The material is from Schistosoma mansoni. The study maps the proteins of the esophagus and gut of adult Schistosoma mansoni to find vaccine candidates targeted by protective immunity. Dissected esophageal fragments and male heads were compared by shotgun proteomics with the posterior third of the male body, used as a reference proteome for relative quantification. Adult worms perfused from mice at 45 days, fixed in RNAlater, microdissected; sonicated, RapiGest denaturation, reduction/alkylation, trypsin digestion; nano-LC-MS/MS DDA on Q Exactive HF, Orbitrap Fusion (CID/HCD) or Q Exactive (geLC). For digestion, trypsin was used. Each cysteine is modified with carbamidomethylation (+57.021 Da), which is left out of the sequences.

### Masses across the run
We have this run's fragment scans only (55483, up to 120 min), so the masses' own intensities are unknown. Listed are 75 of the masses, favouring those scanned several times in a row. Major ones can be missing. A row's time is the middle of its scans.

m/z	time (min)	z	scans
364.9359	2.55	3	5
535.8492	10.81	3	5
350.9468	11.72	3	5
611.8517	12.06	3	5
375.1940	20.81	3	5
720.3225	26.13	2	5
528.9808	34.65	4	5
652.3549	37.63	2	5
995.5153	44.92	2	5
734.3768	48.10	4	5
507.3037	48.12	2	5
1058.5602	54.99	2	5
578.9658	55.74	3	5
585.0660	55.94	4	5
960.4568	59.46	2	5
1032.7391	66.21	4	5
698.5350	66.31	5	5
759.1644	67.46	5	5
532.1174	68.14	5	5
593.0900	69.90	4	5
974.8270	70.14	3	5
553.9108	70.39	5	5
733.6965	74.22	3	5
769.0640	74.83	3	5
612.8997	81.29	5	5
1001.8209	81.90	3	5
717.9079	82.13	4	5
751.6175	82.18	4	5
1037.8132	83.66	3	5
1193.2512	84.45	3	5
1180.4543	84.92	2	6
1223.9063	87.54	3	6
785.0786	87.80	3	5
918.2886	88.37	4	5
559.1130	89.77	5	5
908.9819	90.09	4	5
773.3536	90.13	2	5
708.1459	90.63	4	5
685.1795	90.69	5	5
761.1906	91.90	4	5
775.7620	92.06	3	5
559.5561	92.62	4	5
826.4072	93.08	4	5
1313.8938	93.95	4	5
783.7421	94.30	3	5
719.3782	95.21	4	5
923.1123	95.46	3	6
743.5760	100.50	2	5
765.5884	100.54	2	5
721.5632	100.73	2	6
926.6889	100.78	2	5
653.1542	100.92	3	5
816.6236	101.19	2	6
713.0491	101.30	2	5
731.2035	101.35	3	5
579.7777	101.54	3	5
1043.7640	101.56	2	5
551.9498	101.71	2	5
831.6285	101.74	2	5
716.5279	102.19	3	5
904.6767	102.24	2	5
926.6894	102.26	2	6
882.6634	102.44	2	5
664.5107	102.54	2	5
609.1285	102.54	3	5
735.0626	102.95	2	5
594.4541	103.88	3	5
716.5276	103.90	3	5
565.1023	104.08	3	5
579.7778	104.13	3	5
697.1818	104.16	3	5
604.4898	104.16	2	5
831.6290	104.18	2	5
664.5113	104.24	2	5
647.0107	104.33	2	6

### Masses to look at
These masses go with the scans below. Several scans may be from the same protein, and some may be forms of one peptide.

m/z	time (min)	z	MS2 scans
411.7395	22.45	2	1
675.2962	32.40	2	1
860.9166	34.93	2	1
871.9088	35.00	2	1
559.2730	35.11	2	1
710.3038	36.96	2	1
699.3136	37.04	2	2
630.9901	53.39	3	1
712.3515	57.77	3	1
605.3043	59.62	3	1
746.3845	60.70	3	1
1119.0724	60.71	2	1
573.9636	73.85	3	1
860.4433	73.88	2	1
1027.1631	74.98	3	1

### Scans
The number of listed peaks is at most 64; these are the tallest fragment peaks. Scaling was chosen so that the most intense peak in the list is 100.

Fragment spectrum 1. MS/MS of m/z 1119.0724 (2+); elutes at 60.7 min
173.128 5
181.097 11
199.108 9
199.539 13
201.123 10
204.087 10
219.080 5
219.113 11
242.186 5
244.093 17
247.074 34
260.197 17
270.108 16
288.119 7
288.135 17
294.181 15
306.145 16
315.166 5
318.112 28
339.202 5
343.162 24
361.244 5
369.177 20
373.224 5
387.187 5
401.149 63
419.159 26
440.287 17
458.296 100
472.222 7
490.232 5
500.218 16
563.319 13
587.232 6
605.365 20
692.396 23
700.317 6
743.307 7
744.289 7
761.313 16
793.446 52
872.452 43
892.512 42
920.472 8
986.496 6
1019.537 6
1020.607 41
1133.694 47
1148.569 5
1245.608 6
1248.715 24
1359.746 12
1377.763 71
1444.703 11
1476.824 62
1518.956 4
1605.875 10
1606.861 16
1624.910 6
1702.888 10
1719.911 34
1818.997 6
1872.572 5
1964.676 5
Peak labels:
260.197 y2 +LK
361.244 y3 +T
458.296 y4 +P
605.365 y5 +F
692.396 y6 +S
793.446 y7 +T
892.512 y8 +V
1020.607 y9 +K
1133.694 y10 +L
1248.715 y11 +D
1377.763 y12 +E
1476.824 y13 +V
1605.875 y14 +E
1719.911 y15 +N
1818.997 y16 +V
247.074 b2 +MD
318.112 b3 +A
419.159 b4 +T
761.313 b7 +VNE
1444.703 b13
242.186 y2-H2O
440.287 y4-H2O
1359.746 y12-H2O
1702.888 y15-NH3
401.149 b4-H2O
500.218 b5-H2O
743.307 b7-H2O
744.289 b7-NH3
219.080 a2
173.128 int TV-CO
181.097 int PT-H2O
199.108 int PT
201.123 int TV
244.093 int NE
270.108 int DAT-H2O
288.119 int DAT
315.166 int TVN
343.162 int VNE
387.187 int DATV
Top hit: MDATVNEVEDLKVTSFPTLK
ID confidence: very high, 99%

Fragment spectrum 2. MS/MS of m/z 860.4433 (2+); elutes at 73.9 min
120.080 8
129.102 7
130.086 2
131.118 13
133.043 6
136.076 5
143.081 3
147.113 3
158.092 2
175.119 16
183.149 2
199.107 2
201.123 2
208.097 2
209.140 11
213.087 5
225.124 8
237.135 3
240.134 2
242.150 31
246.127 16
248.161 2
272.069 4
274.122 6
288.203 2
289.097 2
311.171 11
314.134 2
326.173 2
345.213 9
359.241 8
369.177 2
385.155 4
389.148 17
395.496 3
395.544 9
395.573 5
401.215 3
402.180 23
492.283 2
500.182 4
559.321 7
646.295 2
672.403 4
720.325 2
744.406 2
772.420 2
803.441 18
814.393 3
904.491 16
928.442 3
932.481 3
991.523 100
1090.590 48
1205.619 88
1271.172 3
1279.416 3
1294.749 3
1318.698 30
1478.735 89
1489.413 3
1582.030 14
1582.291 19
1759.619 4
Peak labels:
175.119 y1 +R
288.203 y2 +I
359.241 y3 +A
559.321 y5 +AE
672.403 y6 +L
803.441 y7 +M
904.491 y8 +T
991.523 y9 +S
1090.590 y10 +V
1205.619 y11 +D
1318.698 y12 +I
1478.735 y13 +C
242.150 b2 +IQ
402.180 b3 +C
158.092 y1-NH3
225.124 b2-NH3
385.155 b3-NH3
246.127 int CI-CO
274.122 int CI
289.097 int QC
389.148 int CID
133.043 imm(C(cam))
Top hit: IQCIDVSTMLAEAIR
ID confidence: very high, 99%

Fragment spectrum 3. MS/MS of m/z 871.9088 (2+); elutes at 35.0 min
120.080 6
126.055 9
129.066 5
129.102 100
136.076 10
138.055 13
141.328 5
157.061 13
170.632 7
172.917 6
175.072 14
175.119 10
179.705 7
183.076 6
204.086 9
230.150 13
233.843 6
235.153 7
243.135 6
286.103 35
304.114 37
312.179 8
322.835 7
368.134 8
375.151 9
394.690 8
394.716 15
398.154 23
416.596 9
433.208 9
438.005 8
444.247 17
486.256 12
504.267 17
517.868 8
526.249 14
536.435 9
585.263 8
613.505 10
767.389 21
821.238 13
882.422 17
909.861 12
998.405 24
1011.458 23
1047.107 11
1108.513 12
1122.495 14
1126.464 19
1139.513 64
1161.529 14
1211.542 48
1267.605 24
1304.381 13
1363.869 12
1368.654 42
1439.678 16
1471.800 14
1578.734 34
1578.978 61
Peak labels:
398.154 y3 +D(+21.98)EL
526.249 y4 +K
767.389 y6 +QI
882.422 y7 +D
1011.458 y8 +E
1139.513 y9 +Q
1267.605 y10 +K
1368.654 y11 +T
1439.678 y12 +A
175.072 b2 +SS
304.114 b3 +E
375.151 b4 +A
243.135 y2-H2O
1122.495 y9-NH3
157.061 b2-H2O
286.103 b3-H2O
Top hit: SSEATKQEDQIKDEL and a sodium ion in place of a proton (+21.982 Da), position not fixed by the fragments
ID confidence: high, 90%

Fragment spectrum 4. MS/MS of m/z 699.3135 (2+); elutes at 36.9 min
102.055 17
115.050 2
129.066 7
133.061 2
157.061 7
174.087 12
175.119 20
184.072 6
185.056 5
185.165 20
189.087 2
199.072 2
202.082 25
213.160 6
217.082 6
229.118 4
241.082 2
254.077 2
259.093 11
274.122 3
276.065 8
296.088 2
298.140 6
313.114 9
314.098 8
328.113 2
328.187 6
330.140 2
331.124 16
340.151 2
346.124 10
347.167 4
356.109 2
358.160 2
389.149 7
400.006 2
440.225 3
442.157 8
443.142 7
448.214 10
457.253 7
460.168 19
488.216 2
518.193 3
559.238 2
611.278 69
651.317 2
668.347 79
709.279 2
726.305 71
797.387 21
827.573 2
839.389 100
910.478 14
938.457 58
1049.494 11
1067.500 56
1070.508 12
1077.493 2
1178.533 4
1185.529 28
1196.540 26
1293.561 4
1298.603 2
Peak labels:
175.119 y1 +R
347.167 y3 +GD
448.214 y4 +T
611.278 y5 +Y
726.305 y6 +D
839.389 y7 +I
938.457 y8 +V
1067.500 y9 +E
1196.540 y10 +E
202.082 b2 +NS
331.124 b3 +E
460.168 b4 +E
559.238 b5 +V
330.140 y3-NH3
709.279 y6-NH3
1049.494 y9-H2O
1178.533 y10-H2O
184.072 b2-H2O
185.056 b2-NH3
313.114 b3-H2O
314.098 b3-NH3
442.157 b4-H2O
443.142 b4-NH3
174.087 a2
185.165 int VI-CO
189.087 int SE-CO
199.072 int SE-H2O
213.160 int VI
217.082 int SE
229.118 int EV
241.082 int EE-H2O
259.093 int EE
328.113 int SEE-H2O
328.187 int VID
340.151 int EEV-H2O
346.124 int SEE
358.160 int EEV
102.055 imm(E)
Top hit: NSEEVIDYTGDR
ID confidence: very high, 99%

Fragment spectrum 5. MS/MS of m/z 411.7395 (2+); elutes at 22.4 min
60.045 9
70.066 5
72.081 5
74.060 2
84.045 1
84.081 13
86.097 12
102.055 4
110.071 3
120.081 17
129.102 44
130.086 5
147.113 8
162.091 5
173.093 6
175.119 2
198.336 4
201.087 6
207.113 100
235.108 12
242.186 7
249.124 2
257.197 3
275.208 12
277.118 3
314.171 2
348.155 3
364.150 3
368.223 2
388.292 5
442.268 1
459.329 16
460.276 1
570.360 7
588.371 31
Peak labels:
147.113 y1 +K
275.208 y2 +K
388.292 y3 +L
459.329 y4 +A
588.371 y5 +E
368.223 y6++ +F
235.108 b2 +SF
364.150 b3 +E
129.102 y1-H2O
130.086 y1-NH3
257.197 y2-H2O
570.360 y5-H2O
60.045 a1
207.113 a2
173.093 int EA-CO
201.087 int EA
242.186 int LK
249.124 int FE-CO
277.118 int FE
314.171 int EAL
348.155 int FEA
442.268 int EALK
84.045 imm(E-H2O)
84.081 imm(K-NH3)
86.097 imm(L/I)
102.055 imm(E)
120.081 imm(F)
Top hit: SFEALKK
ID confidence: very high, 99%

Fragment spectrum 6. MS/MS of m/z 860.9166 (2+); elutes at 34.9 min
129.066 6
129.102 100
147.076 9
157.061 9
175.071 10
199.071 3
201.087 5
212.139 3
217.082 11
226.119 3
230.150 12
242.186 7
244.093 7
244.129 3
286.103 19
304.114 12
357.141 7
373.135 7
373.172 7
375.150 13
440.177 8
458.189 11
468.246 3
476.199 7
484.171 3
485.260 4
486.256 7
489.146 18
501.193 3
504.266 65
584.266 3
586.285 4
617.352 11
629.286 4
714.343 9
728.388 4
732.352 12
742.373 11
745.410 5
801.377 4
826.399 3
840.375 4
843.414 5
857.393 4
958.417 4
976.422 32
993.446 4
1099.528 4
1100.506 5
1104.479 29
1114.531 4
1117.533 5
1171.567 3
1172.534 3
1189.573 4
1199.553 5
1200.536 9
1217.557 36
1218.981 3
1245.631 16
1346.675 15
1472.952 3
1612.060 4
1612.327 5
Against scan 3, the neutral mass is about 21.98 Da lighter. Shared peaks include scan 3's b2, b3 and b4. Shifted by that mass: scan 3's y4 to 504.266, y6 to 745.410, y9 to 1117.533, y10 to 1245.631, y11 to 1346.675.
Peak labels:
504.266 y4
617.352 y5 +I
745.410 y6 +Q
1117.533 y9 +QED
1245.631 y10 +K
1346.675 y11 +T
175.071 b2 +SS
304.114 b3 +E
375.150 b4 +A
476.199 b5 +T
732.352 b7 +KQ
976.422 b9 +ED
1104.479 b10 +Q
1217.557 b11 +I
486.256 y4-H2O
728.388 y6-NH3
843.414 y7-NH3
1099.528 y9-H2O
1100.506 y9-NH3
157.061 b2-H2O
286.103 b3-H2O
357.141 b4-H2O
458.189 b5-H2O
586.285 b6-H2O
714.343 b7-H2O
958.417 b9-H2O
1199.553 b11-H2O
1200.536 b11-NH3
147.076 a2
1189.573 a11
199.071 int SE-H2O
201.087 int EA
212.139 int TK-H2O
217.082 int SE
230.150 int TK
242.186 int IK
244.093 int DQ
244.129 int KD
373.135 int QED
373.172 int KDE
501.193 int QEDQ
Top hit: SSEATKQEDQIKDEL
ID confidence: very high, 99%

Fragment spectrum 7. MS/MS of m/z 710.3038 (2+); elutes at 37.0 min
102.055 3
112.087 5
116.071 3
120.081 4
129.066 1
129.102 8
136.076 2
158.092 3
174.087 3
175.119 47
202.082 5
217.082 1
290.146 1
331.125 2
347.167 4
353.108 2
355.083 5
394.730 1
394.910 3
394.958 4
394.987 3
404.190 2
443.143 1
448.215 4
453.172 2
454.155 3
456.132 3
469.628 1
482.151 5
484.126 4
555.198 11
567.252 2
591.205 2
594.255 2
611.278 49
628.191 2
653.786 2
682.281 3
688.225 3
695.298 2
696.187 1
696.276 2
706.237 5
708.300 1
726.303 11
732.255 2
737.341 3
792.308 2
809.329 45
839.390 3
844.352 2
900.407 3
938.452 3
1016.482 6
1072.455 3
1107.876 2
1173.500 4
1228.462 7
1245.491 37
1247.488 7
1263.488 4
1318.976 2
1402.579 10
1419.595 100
Relative to scan 4, the neutral mass is about 21.98 Da heavier. The peaks in common include that scan's b3, y1, y3, y4, y5, y6, y7 and y8. Shifted by that mass: scan 4's b4 to 482.151.
Peak labels:
175.119 y1 +R
290.146 y2 +D
347.167 y3 +G
448.215 y4 +T
611.278 y5 +Y
726.303 y6 +D
839.390 y7 +I
938.452 y8 +V
202.082 b2 +NS
331.125 b3 +E
482.151 b4 +E(+21.98)
809.329 b7 +VID
1245.491 b11
158.092 y1-NH3
594.255 y5-NH3
708.300 y6-H2O
1072.455 y9-NH3
792.308 b7-NH3
1228.462 b11-NH3
174.087 a2
454.155 a4
1419.595 prec
217.082 int SE
102.055 imm(E)
112.087 imm(R-NH3)
136.076 imm(Y)
Top hit: NSEEVIDYTGDR + a sodium ion in place of a proton (+21.982 Da) (site open)
ID confidence: high, 90%

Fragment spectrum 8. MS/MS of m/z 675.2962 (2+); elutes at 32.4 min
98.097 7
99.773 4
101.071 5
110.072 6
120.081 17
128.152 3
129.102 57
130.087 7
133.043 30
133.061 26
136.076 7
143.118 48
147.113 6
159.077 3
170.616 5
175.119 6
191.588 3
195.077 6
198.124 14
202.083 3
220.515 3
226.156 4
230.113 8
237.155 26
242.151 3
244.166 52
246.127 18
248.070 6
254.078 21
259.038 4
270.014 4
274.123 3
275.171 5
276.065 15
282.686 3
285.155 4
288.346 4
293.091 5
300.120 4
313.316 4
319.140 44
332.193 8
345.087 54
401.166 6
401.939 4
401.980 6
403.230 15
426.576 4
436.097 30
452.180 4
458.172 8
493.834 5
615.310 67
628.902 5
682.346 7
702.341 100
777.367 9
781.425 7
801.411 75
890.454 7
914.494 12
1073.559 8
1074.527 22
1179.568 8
Peak labels:
147.113 y1 +K
275.171 y3 +GA
332.193 y4 +G
403.230 y5 +A
615.310 y7 +PD
702.341 y8 +S
801.411 y9 +V
914.494 y10 +I
1074.527 y11 +C
276.065 b2 +DC
436.097 b3 +C
129.102 y1-H2O
130.087 y1-NH3
248.070 a2
300.120 int SPD
133.043 imm(C(cam))
Top hit: DCCIVSPDAGGAK
ID confidence: very high, 99%

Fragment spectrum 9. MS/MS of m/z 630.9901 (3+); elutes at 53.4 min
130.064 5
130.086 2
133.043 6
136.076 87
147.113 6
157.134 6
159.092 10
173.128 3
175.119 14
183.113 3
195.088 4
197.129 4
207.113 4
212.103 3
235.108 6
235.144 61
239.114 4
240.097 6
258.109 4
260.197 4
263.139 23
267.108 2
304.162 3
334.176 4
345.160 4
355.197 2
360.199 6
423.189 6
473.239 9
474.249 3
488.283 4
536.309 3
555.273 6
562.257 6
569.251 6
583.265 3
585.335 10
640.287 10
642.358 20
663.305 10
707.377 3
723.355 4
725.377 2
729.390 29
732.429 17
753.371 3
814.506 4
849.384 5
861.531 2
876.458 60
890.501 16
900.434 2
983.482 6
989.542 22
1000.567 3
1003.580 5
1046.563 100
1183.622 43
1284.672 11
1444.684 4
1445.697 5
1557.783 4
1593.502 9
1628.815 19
Peak labels:
175.119 y1 +R
304.162 y2 +E
488.283 y4 +AL
585.335 y5 +P
642.358 y6 +G
729.390 y7 +S
876.458 y8 +F
989.542 y9 +I
1046.563 y10 +G
1183.622 y11 +H
1284.672 y12 +T
1557.783 y14 +IC
1628.815 y15 +A
263.139 b2 +VY
334.176 b3 +A
235.144 a2
195.088 int HG
207.113 int YA-CO
235.108 int YA
239.114 int TH
345.160 int AIC
133.043 imm(C(cam))
136.076 imm(Y)
Top hit: VYAICTHGIFSGPALER
ID confidence: very high, 99%

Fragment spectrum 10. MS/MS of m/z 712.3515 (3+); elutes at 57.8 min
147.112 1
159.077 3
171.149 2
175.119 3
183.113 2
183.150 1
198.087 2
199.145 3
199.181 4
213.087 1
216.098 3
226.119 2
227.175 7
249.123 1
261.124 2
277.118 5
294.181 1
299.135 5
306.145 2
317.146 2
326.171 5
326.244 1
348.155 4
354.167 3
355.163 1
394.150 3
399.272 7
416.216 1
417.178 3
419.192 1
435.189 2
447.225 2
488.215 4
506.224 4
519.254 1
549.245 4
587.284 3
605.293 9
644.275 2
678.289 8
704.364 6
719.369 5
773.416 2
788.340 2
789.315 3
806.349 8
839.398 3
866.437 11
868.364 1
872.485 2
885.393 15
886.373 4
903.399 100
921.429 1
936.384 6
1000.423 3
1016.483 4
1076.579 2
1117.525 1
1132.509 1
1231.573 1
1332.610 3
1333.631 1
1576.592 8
Peak labels:
175.119 y1 +R
549.245 y4 +ENM
678.289 y5 +E
806.349 y6 +Q
903.399 y7 +P
1016.483 y8 +L
1117.525 y9 +T
1231.573 y10 +N
1332.610 y11 +T
159.077 b2 +SA
306.145 b3 +F
435.189 b4 +E
506.224 b5 +A
605.293 b6 +V
704.364 b7 +V
788.340 y6-H2O
789.315 y6-NH3
885.393 y7-H2O
886.373 y7-NH3
417.178 b4-H2O
488.215 b5-H2O
587.284 b6-H2O
171.149 int VV-CO
198.087 int TN-H2O
199.145 int VV
216.098 int TN
226.119 int PQ
249.123 int FE-CO
277.118 int FE
299.135 int TNT-H2O
317.146 int TNT
348.155 int AFE
355.163 int PQE
416.216 int VTNT
419.192 int AFEA
447.225 int FEAV
Top hit: SAFEAVVVTNTLPQEENMR
ID confidence: very high, 99%

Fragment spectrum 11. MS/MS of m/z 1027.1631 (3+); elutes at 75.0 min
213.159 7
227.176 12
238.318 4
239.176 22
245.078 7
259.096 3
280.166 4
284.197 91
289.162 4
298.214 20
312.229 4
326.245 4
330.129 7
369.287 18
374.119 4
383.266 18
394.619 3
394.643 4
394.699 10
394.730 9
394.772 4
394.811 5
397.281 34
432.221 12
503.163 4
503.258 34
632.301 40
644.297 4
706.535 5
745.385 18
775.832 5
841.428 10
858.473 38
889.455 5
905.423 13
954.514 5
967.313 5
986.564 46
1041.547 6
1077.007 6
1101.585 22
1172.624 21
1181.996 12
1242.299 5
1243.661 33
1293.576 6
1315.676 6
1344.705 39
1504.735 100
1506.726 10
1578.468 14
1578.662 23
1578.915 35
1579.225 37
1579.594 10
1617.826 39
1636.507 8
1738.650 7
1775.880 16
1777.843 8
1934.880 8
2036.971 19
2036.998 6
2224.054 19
Peak labels:
432.221 y4
503.258 y5 +A
632.301 y6 +E
745.385 y7 +I
858.473 y8 +L
986.564 y9 +K
1101.585 y10 +D
1172.624 y11 +A
1243.661 y12 +A
1344.705 y13 +T
1504.735 y14 +C
1617.826 y15 +I
1775.880 y17 +GT
2036.971 y19 +TC
284.197 b3 +VAI
397.281 b4 +L
841.428 y8-NH3
369.287 a4
213.159 int LV
227.176 int IL
298.214 int AIL
326.245 int ILV
330.129 int VDD
Top hit: VAILVDDMADTCGTICTAADKLIEAGAER
ID confidence: very high, 99%

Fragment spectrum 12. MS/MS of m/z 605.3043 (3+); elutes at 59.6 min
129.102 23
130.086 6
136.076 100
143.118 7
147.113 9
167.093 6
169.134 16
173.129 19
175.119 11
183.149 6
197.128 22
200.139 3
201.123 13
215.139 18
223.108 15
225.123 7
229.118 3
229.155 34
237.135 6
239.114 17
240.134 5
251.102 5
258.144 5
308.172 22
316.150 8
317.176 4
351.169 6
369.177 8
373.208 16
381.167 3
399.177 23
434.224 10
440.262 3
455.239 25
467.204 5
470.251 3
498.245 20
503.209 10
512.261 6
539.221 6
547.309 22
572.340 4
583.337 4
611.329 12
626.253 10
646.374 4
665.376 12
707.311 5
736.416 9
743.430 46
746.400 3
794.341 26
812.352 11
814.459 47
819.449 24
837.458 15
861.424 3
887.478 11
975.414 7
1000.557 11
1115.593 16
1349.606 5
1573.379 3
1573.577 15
Peak labels:
229.155 y2 +PL
239.114 b2 +TH
539.221 b5 +NGE
626.253 b6 +S
812.352 b8 +VS
975.414 b9 +Y
1349.606 b12 +LFN
707.311 b7-H2O
794.341 b8-H2O
316.150 int ESV
399.177 int FNH
498.245 int FNHV
512.261 int LFNH
136.076 imm(Y)
Top hit: THNGESVSYLFNHVPL
ID confidence: high, 90%

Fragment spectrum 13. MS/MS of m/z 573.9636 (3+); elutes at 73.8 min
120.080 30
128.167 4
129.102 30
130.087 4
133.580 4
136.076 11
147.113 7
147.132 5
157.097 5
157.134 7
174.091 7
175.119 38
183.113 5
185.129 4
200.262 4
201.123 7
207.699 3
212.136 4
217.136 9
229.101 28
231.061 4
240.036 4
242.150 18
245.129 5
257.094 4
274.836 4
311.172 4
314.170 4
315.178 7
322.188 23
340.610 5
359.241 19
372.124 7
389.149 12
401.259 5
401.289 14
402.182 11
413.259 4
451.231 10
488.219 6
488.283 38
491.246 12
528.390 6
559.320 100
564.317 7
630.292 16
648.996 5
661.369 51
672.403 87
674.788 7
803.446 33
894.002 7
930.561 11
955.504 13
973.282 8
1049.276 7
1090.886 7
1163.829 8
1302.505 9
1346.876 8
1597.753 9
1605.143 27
The same neutral mass as scan 2, in a different charge state and at about the same time. Shared peaks include scan 2's b2, b3, y1, y3, y5, y6 and y7.
Peak labels:
175.119 y1 +R
359.241 y3 +AI
488.283 y4 +E
559.320 y5 +A
672.403 y6 +L
803.446 y7 +M
242.150 b2 +IQ
402.182 b3 +C
630.292 b5 +ID
157.134 int LA-CO
185.129 int LA
314.170 int LAE
389.149 int CID
488.219 int CIDV
Top hit: IQCIDVSTMLAEAIR
ID confidence: very high, 99%

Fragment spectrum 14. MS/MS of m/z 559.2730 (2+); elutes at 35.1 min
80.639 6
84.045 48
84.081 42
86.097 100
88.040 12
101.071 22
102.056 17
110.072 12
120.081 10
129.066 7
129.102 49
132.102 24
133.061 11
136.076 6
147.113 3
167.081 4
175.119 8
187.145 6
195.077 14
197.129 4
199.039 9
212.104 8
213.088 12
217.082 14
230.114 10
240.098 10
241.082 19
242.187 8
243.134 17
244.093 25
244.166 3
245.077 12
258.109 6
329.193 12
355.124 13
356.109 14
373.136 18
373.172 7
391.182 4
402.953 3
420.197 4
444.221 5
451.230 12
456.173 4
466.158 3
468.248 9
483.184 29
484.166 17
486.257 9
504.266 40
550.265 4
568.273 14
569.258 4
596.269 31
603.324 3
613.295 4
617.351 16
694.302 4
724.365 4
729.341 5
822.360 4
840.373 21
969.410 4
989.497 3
Against scan 6, this peptide measures about 603.29 Da lighter. The peaks in common include that scan's y4 and y5. Shifted by that mass: scan 6's b9 to 373.136 (b3 here).
Peak labels:
132.102 y1 +L
504.266 y4 +KDE
617.351 y5 +I
258.109 b2 +QE
373.136 b3 +D
243.134 y2-H2O
486.257 y4-H2O
240.098 b2-H2O
241.082 b2-NH3
355.124 b3-H2O
356.109 b3-NH3
483.184 b4-H2O
484.166 b4-NH3
596.269 b5-H2O
724.365 b6-H2O
840.373 b7-NH3
420.197 b7-H2O++
969.410 b8-NH3
101.071 a1
230.114 a2
550.265 prec-H2O++
217.082 int ED-CO
242.187 int IK
244.093 int DQ
245.077 int ED
373.172 int KDE
84.045 imm(E-H2O)
84.081 imm(K-NH3)
86.097 imm(L/I)
88.040 imm(D)
102.056 imm(E)
Top hit: QEDQIKDEL
ID confidence: very high, 99%

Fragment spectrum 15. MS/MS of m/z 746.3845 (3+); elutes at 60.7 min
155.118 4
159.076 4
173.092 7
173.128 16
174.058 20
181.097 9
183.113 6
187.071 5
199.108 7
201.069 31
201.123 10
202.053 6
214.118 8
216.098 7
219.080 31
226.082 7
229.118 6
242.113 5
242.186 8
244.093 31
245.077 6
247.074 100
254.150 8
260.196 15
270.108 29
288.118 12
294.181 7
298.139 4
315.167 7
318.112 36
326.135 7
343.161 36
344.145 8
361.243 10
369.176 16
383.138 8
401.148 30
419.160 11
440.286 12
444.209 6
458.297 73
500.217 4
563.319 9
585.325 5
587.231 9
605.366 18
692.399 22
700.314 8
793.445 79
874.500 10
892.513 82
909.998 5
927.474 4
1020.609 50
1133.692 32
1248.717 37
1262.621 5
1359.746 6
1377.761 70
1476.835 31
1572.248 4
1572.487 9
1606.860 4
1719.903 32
Same neutral mass as scan 1, in a different charge state and at about the same time. Shared peaks include that scan's y7, y8, y9, y10, y11, y12, y13 and y15.
Peak labels:
260.196 y2 +LK
361.243 y3 +T
458.297 y4 +P
605.366 y5 +F
692.399 y6 +S
793.445 y7 +T
892.513 y8 +V
1020.609 y9 +K
1133.692 y10 +L
1248.717 y11 +D
1377.761 y12 +E
1476.835 y13 +V
1719.903 y15 +NE
909.998 y16++ +V
247.074 b2 +MD
318.112 b3 +A
419.160 b4 +T
242.186 y2-H2O
440.286 y4-H2O
294.181 y5-H2O++
874.500 y8-H2O
1359.746 y12-H2O
401.148 b4-H2O
500.217 b5-H2O
219.080 a2
159.076 int DA-CO
173.092 int AT
173.128 int TV-CO
181.097 int PT-H2O
183.113 int TV-H2O
187.071 int DA
199.108 int PT
201.123 int TV
214.118 int VN
216.098 int NE-CO
226.082 int NE-H2O
229.118 int EV
244.093 int NE
245.077 int ED
270.108 int DAT-H2O
288.118 int DAT
315.167 int TVN
326.135 int VED-H2O
343.161 int VNE
344.145 int VED
444.209 int TVNE
Top hit: MDATVNEVEDLKVTSFPTLK
ID confidence: very high, 99%

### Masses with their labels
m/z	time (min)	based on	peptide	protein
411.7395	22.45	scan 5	SFEALKK	Protein disulfide-isomerase (G4LYC3)
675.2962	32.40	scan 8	DCCIVSPDAGGAK	ribose-phosphate diphosphokinase (G4VE33)
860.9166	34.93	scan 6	SSEATKQEDQIKDEL	Protein disulfide-isomerase (G4LYC3)
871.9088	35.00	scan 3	SSEATKQEDQIKDEL with a sodium ion in place of a proton (+21.982 Da); the site is not settled	Protein disulfide-isomerase (G4LYC3)
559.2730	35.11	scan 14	QEDQIKDEL	Protein disulfide-isomerase (G4LYC3)
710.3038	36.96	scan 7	NSEEVIDYTGDR and a sodium ion in place of a proton (+21.982 Da), position not fixed by the fragments	Protein disulfide-isomerase (G4LYC3)
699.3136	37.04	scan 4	NSEEVIDYTGDR	Protein disulfide-isomerase (G4LYC3)
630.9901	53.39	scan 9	VYAICTHGIFSGPALER	ribose-phosphate diphosphokinase (G4VE33)
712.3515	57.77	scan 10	SAFEAVVVTNTLPQEENMR	ribose-phosphate diphosphokinase (G4VE33)
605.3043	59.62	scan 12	THNGESVSYLFNHVPL	ribose-phosphate diphosphokinase (G4VE33)
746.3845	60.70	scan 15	MDATVNEVEDLKVTSFPTLK	Protein disulfide-isomerase (G4LYC3)
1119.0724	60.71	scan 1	MDATVNEVEDLKVTSFPTLK	Protein disulfide-isomerase (G4LYC3)
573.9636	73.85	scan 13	IQCIDVSTMLAEAIR	ribose-phosphate diphosphokinase (G4VE33)
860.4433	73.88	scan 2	IQCIDVSTMLAEAIR	ribose-phosphate diphosphokinase (G4VE33)
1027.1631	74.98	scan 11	VAILVDDMADTCGTICTAADKLIEAGAER	ribose-phosphate diphosphokinase (G4VE33)

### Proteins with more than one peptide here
- Scans 1, 3, 4, 5, 6, 7, 14 and 15: 5 peptides of Protein disulfide-isomerase (G4LYC3). These scans cover residues 418-437, 442-460 and 468-482 of its 482 residues.
- Scans 2, 8, 9, 10, 11, 12 and 13: 6 peptides of ribose-phosphate diphosphokinase (G4VE33). These scans cover residues 164-176, 215-260, 264-282, 287-301 and 303-318 of its 318 residues.